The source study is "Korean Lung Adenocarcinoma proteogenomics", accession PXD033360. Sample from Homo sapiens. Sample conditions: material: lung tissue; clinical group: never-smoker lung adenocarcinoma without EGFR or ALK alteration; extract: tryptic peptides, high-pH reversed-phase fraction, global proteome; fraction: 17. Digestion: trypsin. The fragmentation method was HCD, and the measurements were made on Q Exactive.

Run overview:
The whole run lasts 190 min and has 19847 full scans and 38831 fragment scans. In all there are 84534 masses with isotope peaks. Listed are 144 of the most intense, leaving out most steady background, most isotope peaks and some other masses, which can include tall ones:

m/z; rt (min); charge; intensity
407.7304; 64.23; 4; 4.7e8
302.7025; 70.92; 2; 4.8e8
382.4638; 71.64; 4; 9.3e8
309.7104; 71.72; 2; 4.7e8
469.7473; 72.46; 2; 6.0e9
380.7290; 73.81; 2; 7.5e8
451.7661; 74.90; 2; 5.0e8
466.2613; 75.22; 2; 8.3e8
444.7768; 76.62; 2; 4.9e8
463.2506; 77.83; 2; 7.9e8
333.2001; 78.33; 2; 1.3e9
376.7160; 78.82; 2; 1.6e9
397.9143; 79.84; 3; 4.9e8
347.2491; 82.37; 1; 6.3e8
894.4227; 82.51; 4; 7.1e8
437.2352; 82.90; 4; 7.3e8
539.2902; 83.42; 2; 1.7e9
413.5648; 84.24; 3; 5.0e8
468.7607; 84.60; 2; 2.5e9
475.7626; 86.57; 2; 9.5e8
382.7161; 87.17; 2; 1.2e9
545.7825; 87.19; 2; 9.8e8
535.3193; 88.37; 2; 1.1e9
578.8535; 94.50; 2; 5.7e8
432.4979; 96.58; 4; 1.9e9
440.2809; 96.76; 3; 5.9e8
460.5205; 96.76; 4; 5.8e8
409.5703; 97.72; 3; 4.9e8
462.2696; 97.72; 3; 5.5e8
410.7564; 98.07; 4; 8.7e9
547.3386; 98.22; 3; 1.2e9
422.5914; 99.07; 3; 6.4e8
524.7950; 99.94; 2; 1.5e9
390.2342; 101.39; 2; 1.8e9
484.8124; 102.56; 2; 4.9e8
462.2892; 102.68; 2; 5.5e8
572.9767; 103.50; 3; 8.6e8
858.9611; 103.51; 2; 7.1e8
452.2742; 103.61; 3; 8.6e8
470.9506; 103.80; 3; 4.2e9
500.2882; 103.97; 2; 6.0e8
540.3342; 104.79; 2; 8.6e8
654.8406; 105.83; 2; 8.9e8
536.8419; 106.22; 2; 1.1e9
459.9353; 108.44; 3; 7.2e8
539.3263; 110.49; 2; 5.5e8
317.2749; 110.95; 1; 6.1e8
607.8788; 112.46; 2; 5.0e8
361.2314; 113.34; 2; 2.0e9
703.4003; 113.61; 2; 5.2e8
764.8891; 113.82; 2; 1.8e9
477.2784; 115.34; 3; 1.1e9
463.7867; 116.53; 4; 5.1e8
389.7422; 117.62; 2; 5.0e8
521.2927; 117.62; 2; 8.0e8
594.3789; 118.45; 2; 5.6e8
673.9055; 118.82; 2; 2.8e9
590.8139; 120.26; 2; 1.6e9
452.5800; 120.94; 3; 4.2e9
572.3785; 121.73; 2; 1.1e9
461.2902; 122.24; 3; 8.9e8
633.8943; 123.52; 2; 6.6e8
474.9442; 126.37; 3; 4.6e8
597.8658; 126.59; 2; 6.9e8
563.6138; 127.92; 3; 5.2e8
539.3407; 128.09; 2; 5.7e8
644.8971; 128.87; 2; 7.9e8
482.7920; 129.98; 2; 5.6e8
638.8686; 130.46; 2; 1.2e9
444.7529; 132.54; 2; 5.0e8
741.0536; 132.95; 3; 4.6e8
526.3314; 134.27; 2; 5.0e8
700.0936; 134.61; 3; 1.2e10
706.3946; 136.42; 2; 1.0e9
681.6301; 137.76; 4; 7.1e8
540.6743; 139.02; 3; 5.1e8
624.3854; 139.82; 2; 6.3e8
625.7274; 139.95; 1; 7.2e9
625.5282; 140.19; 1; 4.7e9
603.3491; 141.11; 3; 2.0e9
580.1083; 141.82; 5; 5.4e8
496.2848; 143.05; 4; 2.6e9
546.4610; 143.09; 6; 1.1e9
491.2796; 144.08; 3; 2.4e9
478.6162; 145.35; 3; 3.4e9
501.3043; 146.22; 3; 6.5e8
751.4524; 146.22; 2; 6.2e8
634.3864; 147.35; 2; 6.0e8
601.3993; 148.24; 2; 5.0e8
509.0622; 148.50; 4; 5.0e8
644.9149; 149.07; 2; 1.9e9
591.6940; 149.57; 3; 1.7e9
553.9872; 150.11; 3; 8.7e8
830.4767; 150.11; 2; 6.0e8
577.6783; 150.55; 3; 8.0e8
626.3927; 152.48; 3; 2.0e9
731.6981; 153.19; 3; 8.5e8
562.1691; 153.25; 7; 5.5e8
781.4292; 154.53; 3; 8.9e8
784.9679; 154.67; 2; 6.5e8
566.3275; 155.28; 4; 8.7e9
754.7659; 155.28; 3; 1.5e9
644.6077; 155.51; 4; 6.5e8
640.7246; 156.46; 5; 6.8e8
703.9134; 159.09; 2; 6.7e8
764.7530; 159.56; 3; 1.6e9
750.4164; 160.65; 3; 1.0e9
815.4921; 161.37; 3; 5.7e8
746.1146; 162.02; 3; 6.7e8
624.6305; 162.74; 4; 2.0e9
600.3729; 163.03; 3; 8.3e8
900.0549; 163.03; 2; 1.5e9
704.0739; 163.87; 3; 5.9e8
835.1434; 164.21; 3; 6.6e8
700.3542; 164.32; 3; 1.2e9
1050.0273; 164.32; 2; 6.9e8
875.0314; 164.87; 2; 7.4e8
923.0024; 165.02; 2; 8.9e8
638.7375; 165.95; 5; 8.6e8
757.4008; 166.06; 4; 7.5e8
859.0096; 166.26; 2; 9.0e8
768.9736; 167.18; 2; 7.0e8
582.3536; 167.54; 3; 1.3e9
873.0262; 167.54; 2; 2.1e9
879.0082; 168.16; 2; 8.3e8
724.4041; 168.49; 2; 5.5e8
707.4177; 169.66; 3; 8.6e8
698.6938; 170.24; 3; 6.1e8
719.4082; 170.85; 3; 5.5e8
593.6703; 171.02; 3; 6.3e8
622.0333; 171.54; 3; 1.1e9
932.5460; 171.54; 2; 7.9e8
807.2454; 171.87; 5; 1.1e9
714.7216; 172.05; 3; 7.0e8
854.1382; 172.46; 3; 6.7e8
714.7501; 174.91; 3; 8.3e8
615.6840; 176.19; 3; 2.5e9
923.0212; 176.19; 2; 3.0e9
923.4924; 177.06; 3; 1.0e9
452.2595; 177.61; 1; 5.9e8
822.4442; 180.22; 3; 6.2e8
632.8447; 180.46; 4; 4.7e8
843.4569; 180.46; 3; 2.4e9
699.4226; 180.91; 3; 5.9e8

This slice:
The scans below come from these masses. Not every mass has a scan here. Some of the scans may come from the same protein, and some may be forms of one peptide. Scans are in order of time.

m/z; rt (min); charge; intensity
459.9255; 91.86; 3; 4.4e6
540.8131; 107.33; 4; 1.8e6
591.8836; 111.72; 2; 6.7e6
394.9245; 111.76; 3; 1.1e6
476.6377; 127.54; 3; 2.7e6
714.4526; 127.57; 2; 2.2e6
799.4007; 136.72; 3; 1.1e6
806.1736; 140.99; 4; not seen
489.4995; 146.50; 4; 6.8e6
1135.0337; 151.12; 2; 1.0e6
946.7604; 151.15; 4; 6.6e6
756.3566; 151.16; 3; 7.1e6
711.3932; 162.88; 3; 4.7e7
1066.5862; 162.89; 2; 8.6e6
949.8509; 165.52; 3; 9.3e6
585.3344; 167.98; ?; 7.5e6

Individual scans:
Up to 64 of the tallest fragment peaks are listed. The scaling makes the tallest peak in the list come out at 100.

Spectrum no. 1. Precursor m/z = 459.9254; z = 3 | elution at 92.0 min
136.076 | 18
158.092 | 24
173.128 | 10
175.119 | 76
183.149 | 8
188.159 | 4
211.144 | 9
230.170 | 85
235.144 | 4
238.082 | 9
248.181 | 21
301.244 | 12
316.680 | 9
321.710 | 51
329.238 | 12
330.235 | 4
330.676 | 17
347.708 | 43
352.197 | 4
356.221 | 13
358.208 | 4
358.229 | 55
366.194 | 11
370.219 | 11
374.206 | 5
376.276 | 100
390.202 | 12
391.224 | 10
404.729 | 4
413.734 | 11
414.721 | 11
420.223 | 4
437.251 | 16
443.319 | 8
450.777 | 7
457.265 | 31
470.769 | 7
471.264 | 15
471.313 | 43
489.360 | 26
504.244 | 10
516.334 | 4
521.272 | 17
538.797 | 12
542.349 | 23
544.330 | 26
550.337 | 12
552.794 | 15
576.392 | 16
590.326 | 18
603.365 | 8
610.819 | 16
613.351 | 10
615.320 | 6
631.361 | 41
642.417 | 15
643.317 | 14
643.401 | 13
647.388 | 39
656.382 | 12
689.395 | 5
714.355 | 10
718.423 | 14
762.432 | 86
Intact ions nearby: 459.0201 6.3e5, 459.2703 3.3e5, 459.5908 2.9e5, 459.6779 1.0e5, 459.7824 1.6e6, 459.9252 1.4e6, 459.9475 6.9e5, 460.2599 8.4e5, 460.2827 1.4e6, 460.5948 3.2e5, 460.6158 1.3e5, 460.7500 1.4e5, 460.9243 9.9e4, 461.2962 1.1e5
Assignments: 175.119 is y1 +R; 437.251 is y3 +YV; 550.337 is y4 +I; 647.388 is y5 +P; 718.423 is y6 +A; 390.202 is b1 +(tmt)-C(cam); 504.244 is b2 +N; 330.676 is b3++ +R; 366.194 is b4++ +A; 414.721 is b5++ +P; 471.264 is b6++ +I; 552.794 is b7++ +Y; 158.092 is y1-NH3; 420.223 is y3-NH3; 643.317 is b3-NH3; 714.355 is b4-NH3; 374.206 is internal PIY; 136.076 is immonium Y; 230.170 is tag ion
Leading candidate: (tmt)-C(cam)NRAPIYVR
Confidence: 99%
Protein: Sulfotransferase 1A3 (SULT1A3, P0DMM9)

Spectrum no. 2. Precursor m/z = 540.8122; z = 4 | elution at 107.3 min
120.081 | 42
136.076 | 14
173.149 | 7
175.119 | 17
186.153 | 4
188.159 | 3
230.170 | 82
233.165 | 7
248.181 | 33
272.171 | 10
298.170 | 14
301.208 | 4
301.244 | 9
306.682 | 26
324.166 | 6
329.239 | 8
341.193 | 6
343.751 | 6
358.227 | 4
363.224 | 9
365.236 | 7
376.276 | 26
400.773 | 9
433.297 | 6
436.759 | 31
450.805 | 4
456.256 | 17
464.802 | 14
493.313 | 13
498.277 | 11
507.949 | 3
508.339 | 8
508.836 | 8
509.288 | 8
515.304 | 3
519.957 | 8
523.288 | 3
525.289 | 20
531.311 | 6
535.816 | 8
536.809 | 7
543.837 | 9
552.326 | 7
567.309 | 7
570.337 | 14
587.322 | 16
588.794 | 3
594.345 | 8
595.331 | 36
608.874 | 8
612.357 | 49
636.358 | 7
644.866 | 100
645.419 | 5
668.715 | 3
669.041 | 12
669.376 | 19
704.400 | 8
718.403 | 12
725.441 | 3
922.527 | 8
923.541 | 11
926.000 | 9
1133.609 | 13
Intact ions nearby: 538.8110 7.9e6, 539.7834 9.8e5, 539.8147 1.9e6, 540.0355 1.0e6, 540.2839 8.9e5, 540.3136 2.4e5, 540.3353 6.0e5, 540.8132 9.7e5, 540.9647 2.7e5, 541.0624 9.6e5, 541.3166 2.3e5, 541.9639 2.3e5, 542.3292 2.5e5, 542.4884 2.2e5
Assignments: 175.119 is y1 +R; 272.171 is y2 +P; 515.304 is y4 +SR; 612.357 is y5 +P; 306.682 is y5++; 725.441 is y6 +L; 363.224 is y6++; 436.759 is y7++ +F; 329.239 is b1 +(tmt)-V; 343.751 is b2++ +K(tmt); 400.773 is b3++ +N; 464.802 is b4++ +Q; 493.313 is b5++ +G; 543.837 is b6++ +T; 644.866 is b8++ +SD; 718.403 is b9++ +F; 498.277 is y4-NH3; 594.345 is y5-H2O; 595.331 is y5-NH3; 298.170 is y5-NH3++; 636.358 is b8-NH3++; 301.244 is a1; 341.193 is internal PSR; 120.081 is immonium F; 230.170 is tag ion
Leading candidate: (tmt)-VK(tmt)NQGTSDFLPSRPR
Confidence: 99%
Protein: Protein-lysine 6-oxidase (LOX, P28300)

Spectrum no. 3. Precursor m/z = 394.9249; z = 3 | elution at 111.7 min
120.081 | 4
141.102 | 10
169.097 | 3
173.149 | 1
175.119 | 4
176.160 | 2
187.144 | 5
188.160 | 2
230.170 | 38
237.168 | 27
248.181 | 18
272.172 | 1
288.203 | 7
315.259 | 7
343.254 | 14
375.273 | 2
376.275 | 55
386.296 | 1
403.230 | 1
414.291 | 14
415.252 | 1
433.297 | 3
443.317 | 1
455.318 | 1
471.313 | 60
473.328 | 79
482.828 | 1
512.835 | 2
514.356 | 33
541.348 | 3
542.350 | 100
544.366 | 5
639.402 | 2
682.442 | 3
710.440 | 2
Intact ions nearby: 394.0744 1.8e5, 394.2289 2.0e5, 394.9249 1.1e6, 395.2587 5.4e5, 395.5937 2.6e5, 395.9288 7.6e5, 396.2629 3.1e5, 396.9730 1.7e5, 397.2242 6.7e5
Assignments: 376.275 is y1 +K(tmt); 473.328 is y2 +P; 237.168 is y2++; 544.366 is y3 +A; 343.254 is b1 +(tmt)-L; 414.291 is b2 +A; 471.313 is b3 +G; 542.350 is b4 +A; 639.402 is b5 +P; 710.440 is b6 +A; 455.318 is y2-H2O; 315.259 is a1; 386.296 is a2; 443.317 is a3; 514.356 is a4; 682.442 is a6; 141.102 is internal AP-CO; 169.097 is internal AP; 230.170 is tag ion
Leading candidate: (tmt)-LAGAPAPK(tmt)
Confidence: 99%
Protein: Glycerol-3-phosphate phosphatase (PGP, A6NDG6)

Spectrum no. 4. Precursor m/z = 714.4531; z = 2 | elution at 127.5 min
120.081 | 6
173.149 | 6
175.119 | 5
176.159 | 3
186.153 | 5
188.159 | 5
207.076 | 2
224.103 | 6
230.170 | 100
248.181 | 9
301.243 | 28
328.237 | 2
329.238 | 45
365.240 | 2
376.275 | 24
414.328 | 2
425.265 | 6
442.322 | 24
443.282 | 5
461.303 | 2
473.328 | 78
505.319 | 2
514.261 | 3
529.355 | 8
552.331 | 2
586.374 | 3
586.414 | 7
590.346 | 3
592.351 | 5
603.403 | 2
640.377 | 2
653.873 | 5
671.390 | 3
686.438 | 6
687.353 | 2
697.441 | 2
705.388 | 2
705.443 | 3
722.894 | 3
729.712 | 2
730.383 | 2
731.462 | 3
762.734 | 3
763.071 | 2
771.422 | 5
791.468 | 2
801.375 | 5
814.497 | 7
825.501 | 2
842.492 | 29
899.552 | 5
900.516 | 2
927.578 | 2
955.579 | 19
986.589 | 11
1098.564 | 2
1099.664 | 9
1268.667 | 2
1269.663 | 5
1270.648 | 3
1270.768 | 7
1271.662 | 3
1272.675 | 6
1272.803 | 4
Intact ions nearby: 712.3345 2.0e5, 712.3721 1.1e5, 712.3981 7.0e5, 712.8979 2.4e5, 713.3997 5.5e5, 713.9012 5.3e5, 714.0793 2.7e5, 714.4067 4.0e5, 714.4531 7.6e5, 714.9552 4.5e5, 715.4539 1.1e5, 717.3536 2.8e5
Assignments: 376.275 is y1 +K(tmt); 473.328 is y2 +P; 586.414 is y3 +L; 899.552 is y6 +GQQ; 986.589 is y7 +S; 1099.664 is y8 +I; 329.238 is b1 +(tmt)-V; 442.322 is b2 +I; 529.355 is b3 +S; 586.374 is b4 +G; 842.492 is b6 +QQ; 955.579 is b7 +L; 697.441 is y4-NH3; 825.501 is y5-NH3; 301.243 is a1; 414.328 is a2; 814.497 is a6; 927.578 is a7; 705.443 is precursor-H2O++; 230.170 is tag ion
Leading candidate: (tmt)-VISGQQLPK(tmt)
Confidence: 99%
Protein: 1-phosphatidylinositol 4,5-bisphosphate phosphodiesterase delta-1 (PLCD1, P51178) (or a close relative)

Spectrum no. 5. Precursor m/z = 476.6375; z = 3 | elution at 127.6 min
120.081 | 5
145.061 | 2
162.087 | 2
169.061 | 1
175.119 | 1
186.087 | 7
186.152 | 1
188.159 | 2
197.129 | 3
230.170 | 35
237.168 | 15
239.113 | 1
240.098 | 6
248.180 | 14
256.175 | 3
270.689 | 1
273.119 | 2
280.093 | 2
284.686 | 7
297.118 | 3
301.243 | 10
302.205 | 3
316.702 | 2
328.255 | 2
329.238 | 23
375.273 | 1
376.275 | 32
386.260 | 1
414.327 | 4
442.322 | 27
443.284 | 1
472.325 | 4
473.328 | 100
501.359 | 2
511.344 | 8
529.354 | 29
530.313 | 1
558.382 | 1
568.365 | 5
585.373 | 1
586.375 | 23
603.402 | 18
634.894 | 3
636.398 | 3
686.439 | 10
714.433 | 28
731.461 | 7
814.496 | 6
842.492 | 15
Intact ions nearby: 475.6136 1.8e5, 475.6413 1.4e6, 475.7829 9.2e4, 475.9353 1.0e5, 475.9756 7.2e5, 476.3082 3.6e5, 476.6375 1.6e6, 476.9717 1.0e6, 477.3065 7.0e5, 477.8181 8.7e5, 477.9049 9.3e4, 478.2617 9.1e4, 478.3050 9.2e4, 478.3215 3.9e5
The same neutral mass as scan 4, at another charge and at about the same time. Shared peaks include that scan's b1, b2, b3, b4, b6, y1 and y2.
Assignments: 376.275 is y1 +K(tmt); 473.328 is y2 +P; 237.168 is y2++; 329.238 is b1 +(tmt)-V; 442.322 is b2 +I; 529.354 is b3 +S; 586.375 is b4 +G; 714.433 is b5 +Q; 842.492 is b6 +Q; 511.344 is b3-H2O; 568.365 is b4-H2O; 301.243 is a1; 414.327 is a2; 501.359 is a3; 558.382 is a4; 686.439 is a5; 814.496 is a6; 145.061 is internal SG; 186.087 is internal GQ; 273.119 is internal SGQ; 230.170 is tag ion
Leading candidate: (tmt)-VISGQQLPK(tmt)
Confidence: 99%
Protein: 1-phosphatidylinositol 4,5-bisphosphate phosphodiesterase delta-1 (PLCD1, P51178) (or a close relative)

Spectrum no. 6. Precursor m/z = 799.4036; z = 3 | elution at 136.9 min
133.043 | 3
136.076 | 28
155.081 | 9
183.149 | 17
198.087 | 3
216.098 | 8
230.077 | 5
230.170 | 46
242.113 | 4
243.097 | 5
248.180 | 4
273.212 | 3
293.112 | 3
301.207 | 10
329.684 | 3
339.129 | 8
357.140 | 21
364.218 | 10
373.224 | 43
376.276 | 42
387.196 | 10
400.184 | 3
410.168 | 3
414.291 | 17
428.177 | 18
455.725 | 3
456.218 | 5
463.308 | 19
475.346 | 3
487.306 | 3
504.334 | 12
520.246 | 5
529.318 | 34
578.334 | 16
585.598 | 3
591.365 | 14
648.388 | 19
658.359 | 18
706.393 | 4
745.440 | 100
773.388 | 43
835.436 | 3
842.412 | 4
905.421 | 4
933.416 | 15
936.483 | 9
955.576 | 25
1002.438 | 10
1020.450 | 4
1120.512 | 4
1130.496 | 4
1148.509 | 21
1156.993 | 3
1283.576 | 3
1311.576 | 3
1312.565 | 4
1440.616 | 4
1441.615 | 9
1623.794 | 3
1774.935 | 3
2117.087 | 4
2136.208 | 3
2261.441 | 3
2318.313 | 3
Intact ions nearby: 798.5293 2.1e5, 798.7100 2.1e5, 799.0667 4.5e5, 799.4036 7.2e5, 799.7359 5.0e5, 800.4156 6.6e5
Assignments: 376.276 is y1 +K(tmt); 504.334 is y2 +Q; 591.365 is y3 +S; 648.388 is y4 +G; 745.440 is y5 +P; 373.224 is y5++; 955.576 is y7 +PI; 301.207 is b1 +(tmt)-A; 414.291 is b2 +I; 529.318 is b3 +D; 658.359 is b4 +E; 773.388 is b5 +D; 933.416 is b6 +C(cam); 1020.450 is b7 +S; 1148.509 is b8 +Q; 1311.576 is b9 +Y; 1440.616 is b10 +E; 487.306 is y2-NH3; 364.218 is y5-H2O++; 1002.438 is b7-H2O; 1130.496 is b8-H2O; 273.212 is a1; 905.421 is a6; 1120.512 is a8; 1283.576 is a9; 155.081 is internal PG; 198.087 is internal SQ-H2O; 216.098 is internal SQ; 242.113 is internal PGS; 293.112 is internal YE; 133.043 is immonium C(cam); 136.076 is immonium Y; 230.170 is tag ion; 1441.615 is b10 13C
Leading candidate: (tmt)-AIDEDC(cam)SQYEPIPGSQK(tmt) isolated at M+1
Confidence: 99%
Protein: Complement component C8 alpha chain (C8A, P07357)

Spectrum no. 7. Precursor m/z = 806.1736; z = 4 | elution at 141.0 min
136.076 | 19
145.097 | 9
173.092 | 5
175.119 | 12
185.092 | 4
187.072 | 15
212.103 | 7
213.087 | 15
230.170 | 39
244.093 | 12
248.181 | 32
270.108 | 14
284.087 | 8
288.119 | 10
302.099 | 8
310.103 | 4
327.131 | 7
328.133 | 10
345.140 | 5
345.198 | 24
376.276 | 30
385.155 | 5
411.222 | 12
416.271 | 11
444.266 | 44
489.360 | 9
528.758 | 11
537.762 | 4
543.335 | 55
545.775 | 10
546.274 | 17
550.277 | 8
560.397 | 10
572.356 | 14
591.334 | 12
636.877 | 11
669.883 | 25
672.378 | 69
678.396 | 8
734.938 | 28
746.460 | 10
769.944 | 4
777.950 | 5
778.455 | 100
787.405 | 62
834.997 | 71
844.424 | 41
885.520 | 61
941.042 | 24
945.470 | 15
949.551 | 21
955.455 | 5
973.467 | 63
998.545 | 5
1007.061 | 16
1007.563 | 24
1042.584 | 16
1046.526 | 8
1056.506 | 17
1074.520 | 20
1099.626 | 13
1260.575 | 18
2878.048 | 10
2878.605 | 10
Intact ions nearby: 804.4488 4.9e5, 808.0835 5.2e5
Assignments: 376.276 is y1 +K(tmt); 489.360 is y2 +L; 560.397 is y3 +A; 746.460 is y5 +GE; 572.356 is y8++ +QLR; 636.877 is y9++ +E; 345.198 is b1 +(tmt)-D; 444.266 is b2 +V; 543.335 is b3 +V; 672.378 is b4 +E; 787.405 is b5 +N(deam); 844.424 is b6 +G; 973.467 is b7 +E; 1074.520 is b8 +T; 1260.575 is b10 +AD; 955.455 is b7-H2O; 1056.506 is b8-H2O; 416.271 is a2; 945.470 is a7; 1046.526 is a8; 145.097 is internal TA-CO; 173.092 is internal TA; 187.072 is internal GE; 244.093 is internal DQ; 270.108 is internal GET-H2O; 284.087 is internal EN(deam)G-H2O; 288.119 is internal GET; 302.099 is internal EN(deam)G; 327.131 is internal DQT-H2O; 345.140 is internal DQT; 230.170 is tag ion
Leading candidate: (tmt)-DVVEN(deam)GETADQTLSLM(ox)EQLRGEALK(tmt)
Confidence: 99%
Protein: Glutamine--tRNA ligase (QARS1, P47897)

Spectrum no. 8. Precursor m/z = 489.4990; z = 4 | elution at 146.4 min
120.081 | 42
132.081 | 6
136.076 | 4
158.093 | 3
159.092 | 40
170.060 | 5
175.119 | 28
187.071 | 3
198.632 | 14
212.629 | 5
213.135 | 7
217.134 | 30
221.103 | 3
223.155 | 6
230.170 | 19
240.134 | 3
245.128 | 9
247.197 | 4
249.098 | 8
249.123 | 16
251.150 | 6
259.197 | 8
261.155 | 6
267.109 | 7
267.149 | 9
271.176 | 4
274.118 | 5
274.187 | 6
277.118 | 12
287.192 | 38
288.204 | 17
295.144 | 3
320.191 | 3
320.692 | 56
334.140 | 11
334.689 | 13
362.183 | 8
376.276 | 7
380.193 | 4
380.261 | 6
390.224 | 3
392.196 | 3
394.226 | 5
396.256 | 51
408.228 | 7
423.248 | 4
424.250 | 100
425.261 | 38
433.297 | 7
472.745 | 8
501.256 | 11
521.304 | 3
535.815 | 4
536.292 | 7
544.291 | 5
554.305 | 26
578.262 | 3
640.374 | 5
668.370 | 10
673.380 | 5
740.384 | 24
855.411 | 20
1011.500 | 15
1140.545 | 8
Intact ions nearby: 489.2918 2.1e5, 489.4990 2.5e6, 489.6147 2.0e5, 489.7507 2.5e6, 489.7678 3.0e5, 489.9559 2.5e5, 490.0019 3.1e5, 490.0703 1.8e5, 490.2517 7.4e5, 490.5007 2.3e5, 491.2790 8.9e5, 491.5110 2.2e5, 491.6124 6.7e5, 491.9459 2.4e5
Assignments: 175.119 is y1 +R; 288.204 is y2 +I; 425.261 is y3 +H; 213.135 is y3++; 554.305 is y4 +E; 740.384 is y5 +W; 855.411 is y6 +D; 1011.500 is y8 +GV; 1140.545 is y9 +E; 287.192 is b1 +(tmt)-G; 424.250 is b2 +H; 212.629 is b2++; 521.304 is b3 +P; 261.155 is b3++; 668.370 is b4 +F; 334.689 is b4++; 408.228 is b5++ +F; 472.745 is b6++ +E; 501.256 is b7++ +G; 158.093 is y1-NH3; 271.176 is y2-NH3; 536.292 is y4-H2O; 362.183 is y5-NH3++; 259.197 is a1; 396.256 is a2; 640.374 is a4; 187.071 is internal EG; 217.134 is internal PF-CO; 223.155 is internal HI-CO; 245.128 is internal PF; 249.098 is internal EH-H2O; 249.123 is internal FE-CO; 251.150 is internal HI; 267.109 is internal EH; 267.149 is internal FF-CO; 277.118 is internal FE; 295.144 is internal FF; 334.140 is internal FEG; 380.193 is internal EHI; 392.196 is internal PFF; 578.262 is internal PFFEG; 120.081 is immonium F; 159.092 is immonium W; 230.170 is tag ion
Leading candidate: (tmt)-GHPFFEGVDWEHIR
Confidence: 99%
Protein: Serine/threonine-protein kinase 38-like (STK38L, Q9Y2H1)

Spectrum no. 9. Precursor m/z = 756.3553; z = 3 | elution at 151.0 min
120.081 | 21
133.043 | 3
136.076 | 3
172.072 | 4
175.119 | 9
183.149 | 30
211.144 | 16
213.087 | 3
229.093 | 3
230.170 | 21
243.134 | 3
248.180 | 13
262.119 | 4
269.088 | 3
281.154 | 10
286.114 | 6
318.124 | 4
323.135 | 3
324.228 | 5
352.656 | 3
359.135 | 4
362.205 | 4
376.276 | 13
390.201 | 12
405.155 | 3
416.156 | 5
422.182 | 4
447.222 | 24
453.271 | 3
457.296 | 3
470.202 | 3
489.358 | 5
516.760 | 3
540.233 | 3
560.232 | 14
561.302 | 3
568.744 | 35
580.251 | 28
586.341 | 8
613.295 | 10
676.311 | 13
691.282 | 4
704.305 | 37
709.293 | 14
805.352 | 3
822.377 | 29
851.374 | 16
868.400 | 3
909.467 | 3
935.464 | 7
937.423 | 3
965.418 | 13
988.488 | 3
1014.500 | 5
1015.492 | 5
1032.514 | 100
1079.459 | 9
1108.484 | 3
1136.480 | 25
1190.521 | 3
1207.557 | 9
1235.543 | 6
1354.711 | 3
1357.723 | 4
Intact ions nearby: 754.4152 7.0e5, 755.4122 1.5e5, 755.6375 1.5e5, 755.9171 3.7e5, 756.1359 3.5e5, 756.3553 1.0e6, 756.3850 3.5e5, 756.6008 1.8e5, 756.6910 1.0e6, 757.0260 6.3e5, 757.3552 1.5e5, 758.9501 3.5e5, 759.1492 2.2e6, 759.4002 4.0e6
Assignments: 175.119 is y1 +R; 422.182 is y3 +SC(cam); 262.119 is y4++ +T; 580.251 is y5 +G; 709.293 is y6 +E; 822.377 is y7 +L; 935.464 is y8 +I; 1032.514 is y9 +P; 516.760 is y9++; 390.201 is b1 +(tmt)-C(cam); 447.222 is b2 +G; 704.305 is b4 +PC(cam); 851.374 is b5 +F; 965.418 is b6 +N; 1079.459 is b7 +N; 1136.480 is b8 +G; 1235.543 is b9 +V; 318.124 is y2-NH3; 405.155 is y3-NH3; 691.282 is y6-H2O; 805.352 is y7-NH3; 1014.500 is y9-H2O; 1015.492 is y9-NH3; 362.205 is a1; 676.311 is a4; 937.423 is a6; 1108.484 is a8; 1207.557 is a9; 172.072 is internal NG; 183.149 is internal PI-CO; 211.144 is internal PI; 229.093 is internal NN; 243.134 is internal LE; 286.114 is internal NNG; 324.228 is internal PIL; 453.271 is internal PILE; 120.081 is immonium F; 133.043 is immonium C(cam); 230.170 is tag ion
Leading candidate: (tmt)-C(cam)GPC(cam)FNNGVPILEGTSC(cam)R
Confidence: 99%
Protein: Complement component C8 alpha chain (C8A, P07357)

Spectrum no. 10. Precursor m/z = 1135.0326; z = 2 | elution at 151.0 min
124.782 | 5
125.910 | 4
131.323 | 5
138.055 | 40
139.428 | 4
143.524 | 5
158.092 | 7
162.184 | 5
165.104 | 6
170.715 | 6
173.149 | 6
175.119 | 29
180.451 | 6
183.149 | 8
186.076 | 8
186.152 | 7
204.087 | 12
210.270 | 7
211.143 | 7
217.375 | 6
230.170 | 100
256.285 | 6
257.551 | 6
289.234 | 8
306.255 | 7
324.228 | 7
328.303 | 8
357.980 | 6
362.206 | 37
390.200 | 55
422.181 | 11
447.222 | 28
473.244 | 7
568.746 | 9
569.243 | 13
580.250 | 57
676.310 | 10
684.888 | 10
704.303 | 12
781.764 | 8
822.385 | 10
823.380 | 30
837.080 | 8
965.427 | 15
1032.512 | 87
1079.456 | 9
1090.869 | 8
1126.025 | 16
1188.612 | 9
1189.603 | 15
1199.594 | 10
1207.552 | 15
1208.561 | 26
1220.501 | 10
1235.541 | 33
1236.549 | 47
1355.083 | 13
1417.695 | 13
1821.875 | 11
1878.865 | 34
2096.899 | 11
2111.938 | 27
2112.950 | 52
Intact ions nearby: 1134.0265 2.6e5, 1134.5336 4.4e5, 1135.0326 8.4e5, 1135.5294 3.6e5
Assignments: 175.119 is y1 +R; 422.181 is y3 +SC(cam); 580.250 is y5 +GT; 822.385 is y7 +LE; 1032.512 is y9 +PI; 1188.612 is y11 +GV; 390.200 is b1 +(tmt)-C(cam); 447.222 is b2 +G; 704.303 is b4 +PC(cam); 965.427 is b6 +FN; 1079.456 is b7 +N; 1235.541 is b9 +GV; 158.092 is y1-NH3; 362.206 is a1; 676.310 is a4; 1207.552 is a9; 324.228 is internal PIL; 230.170 is tag ion; 1208.561 is a9 13C; 1236.549 is b9 13C
Leading candidate: (tmt)-C(cam)GPC(cam)FNNGVPILEGTSC(cam)R isolated at M+2
Confidence: 98%
Protein: Complement component C8 alpha chain (C8A, P07357)

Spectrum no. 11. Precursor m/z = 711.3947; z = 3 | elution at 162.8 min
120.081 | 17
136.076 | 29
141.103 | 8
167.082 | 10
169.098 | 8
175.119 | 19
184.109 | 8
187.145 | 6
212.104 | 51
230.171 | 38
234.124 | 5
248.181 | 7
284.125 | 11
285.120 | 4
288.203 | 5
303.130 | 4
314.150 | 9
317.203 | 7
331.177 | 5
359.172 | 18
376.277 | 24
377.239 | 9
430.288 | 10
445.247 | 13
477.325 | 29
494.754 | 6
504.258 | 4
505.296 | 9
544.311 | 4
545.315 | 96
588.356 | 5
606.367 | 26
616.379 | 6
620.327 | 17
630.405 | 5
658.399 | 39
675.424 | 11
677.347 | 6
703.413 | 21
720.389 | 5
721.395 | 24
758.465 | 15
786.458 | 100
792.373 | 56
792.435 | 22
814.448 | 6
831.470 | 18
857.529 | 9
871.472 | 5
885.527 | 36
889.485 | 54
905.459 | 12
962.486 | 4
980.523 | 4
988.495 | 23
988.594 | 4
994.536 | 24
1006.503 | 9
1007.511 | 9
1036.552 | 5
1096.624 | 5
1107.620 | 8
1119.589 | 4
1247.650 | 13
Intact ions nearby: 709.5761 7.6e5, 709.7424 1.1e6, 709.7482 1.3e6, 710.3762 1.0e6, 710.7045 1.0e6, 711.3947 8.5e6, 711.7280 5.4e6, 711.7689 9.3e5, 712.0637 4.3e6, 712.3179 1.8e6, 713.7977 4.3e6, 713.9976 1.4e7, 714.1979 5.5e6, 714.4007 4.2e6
Assignments: 376.277 is y1 +K(tmt); 477.325 is y2 +T; 606.367 is y3 +E; 721.395 is y4 +D; 792.435 is y5 +A; 889.485 is y6 +P; 445.247 is y6++; 1036.552 is y7 +F; 1247.650 is y9 +PN; 317.203 is b1 +(tmt)-S; 430.288 is b2 +L; 545.315 is b3 +D; 658.399 is b4 +I; 786.458 is b5 +Q; 885.527 is b6 +V; 1096.624 is b8 +PN; 588.356 is y3-H2O; 871.472 is y6-H2O; 630.405 is a4; 758.465 is a5; 857.529 is a6; 141.103 is internal PA-CO; 169.098 is internal PA; 184.109 is internal PN-CO; 212.104 is internal PN; 284.125 is internal PAD; 359.172 is internal PNF; 120.081 is immonium F; 230.171 is tag ion
Leading candidate: (tmt)-SLDIQVPNFPADETK(tmt)
Confidence: 99%
Protein: Glutamine--tRNA ligase (QARS1, P47897)

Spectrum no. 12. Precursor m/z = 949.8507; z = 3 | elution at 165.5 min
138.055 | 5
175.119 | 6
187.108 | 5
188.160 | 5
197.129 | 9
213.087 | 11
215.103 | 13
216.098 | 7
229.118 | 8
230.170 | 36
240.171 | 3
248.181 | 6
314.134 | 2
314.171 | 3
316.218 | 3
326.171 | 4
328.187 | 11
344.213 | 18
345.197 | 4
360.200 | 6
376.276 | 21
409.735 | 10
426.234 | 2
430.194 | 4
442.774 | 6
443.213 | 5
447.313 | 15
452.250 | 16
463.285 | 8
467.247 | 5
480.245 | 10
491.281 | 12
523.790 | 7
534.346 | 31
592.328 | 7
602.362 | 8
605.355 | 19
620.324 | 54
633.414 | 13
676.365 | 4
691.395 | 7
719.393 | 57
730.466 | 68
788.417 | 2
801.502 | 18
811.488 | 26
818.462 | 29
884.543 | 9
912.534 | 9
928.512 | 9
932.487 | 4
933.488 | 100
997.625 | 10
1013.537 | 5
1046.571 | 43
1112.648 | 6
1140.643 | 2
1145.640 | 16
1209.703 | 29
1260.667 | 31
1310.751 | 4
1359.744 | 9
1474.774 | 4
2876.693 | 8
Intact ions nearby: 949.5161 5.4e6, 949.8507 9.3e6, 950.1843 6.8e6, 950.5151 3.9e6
Assignments: 376.276 is y1 +K(tmt); 447.313 is y2 +A; 534.346 is y3 +S; 633.414 is y4 +V; 730.466 is y5 +P; 801.502 is y6 +A; 344.213 is b1 +(tmt)-N; 491.281 is b2 +F; 620.324 is b3 +E; 719.393 is b4 +V; 818.462 is b5 +V; 933.488 is b6 +D; 1046.571 is b7 +L; 1145.640 is b8 +V; 1260.667 is b9 +D; 1359.744 is b10 +V; 884.543 is y7-CH4SO; 997.625 is y8-CH4SO; 1112.648 is y9-CH4SO; 1209.703 is y10-CH4SO; 1310.751 is y11-CH4SO; 316.218 is a1; 463.285 is a2; 592.328 is a3; 691.395 is a4; 928.512 is precursor-CH4SO+++; 187.108 is internal VS; 197.129 is internal PV; 213.087 is internal PD; 215.103 is internal VD; 216.098 is internal NT; 229.118 is internal EV; 314.134 is internal TPD; 314.171 is internal VVD; 326.171 is internal PDL; 328.187 is internal EVV; 430.194 is internal DVNT; 443.213 is internal EVVD; 230.170 is tag ion
Leading candidate: (tmt)-NFEVVDLVDVNTPDLM(ox)APVSAK(tmt)
Confidence: 90%
Protein: Thioredoxin-interacting protein (TXNIP, Q9H3M7)

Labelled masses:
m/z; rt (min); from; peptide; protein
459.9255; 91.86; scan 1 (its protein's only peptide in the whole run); (tmt)-C(cam)NRAPIYVR; SULT1A3 (rests on one peptide)
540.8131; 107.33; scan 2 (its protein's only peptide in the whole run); (tmt)-VK(tmt)NQGTSDFLPSRPR; LOX (rests on one peptide)
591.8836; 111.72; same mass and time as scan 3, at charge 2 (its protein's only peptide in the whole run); (tmt)-LAGAPAPK(tmt); PGP (rests on one peptide)
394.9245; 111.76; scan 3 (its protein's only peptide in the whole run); (tmt)-LAGAPAPK(tmt); PGP (rests on one peptide)
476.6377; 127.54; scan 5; (tmt)-VISGQQLPK(tmt); PLCD1 (or a close relative)
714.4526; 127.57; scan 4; (tmt)-VISGQQLPK(tmt); PLCD1 (or a close relative)
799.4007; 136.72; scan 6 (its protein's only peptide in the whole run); (tmt)-AIDEDC(cam)SQYEPIPGSQK(tmt) isolated at M+1; C8A (rests on one peptide)
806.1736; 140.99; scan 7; (tmt)-DVVEN(deam)GETADQTLSLM(ox)EQLRGEALK(tmt); QARS1
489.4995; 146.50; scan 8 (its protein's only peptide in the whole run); (tmt)-GHPFFEGVDWEHIR; STK38L (rests on one peptide)
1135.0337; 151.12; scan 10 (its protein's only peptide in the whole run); (tmt)-C(cam)GPC(cam)FNNGVPILEGTSC(cam)R isolated at M+2; C8A (rests on one peptide)
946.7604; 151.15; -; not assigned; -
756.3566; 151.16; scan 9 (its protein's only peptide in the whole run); (tmt)-C(cam)GPC(cam)FNNGVPILEGTSC(cam)R; C8A (rests on one peptide)
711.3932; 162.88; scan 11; (tmt)-SLDIQVPNFPADETK(tmt); QARS1
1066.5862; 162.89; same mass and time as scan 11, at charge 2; (tmt)-SLDIQVPNFPADETK(tmt); QARS1
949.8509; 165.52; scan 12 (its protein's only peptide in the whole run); (tmt)-NFEVVDLVDVNTPDLM(ox)APVSAK(tmt); TXNIP (rests on one peptide)
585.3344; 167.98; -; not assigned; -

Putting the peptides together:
- Scans 6, 9 and 10: 2 peptides of Complement component C8 alpha chain (C8A, P07357). These scans cover residues 135-151 and 499-516 of its 584 residues.
- Scans 7 and 11: 2 peptides of Glutamine--tRNA ligase (QARS1, P47897). These scans cover residues 206-230 and 587-601 of its 775 residues.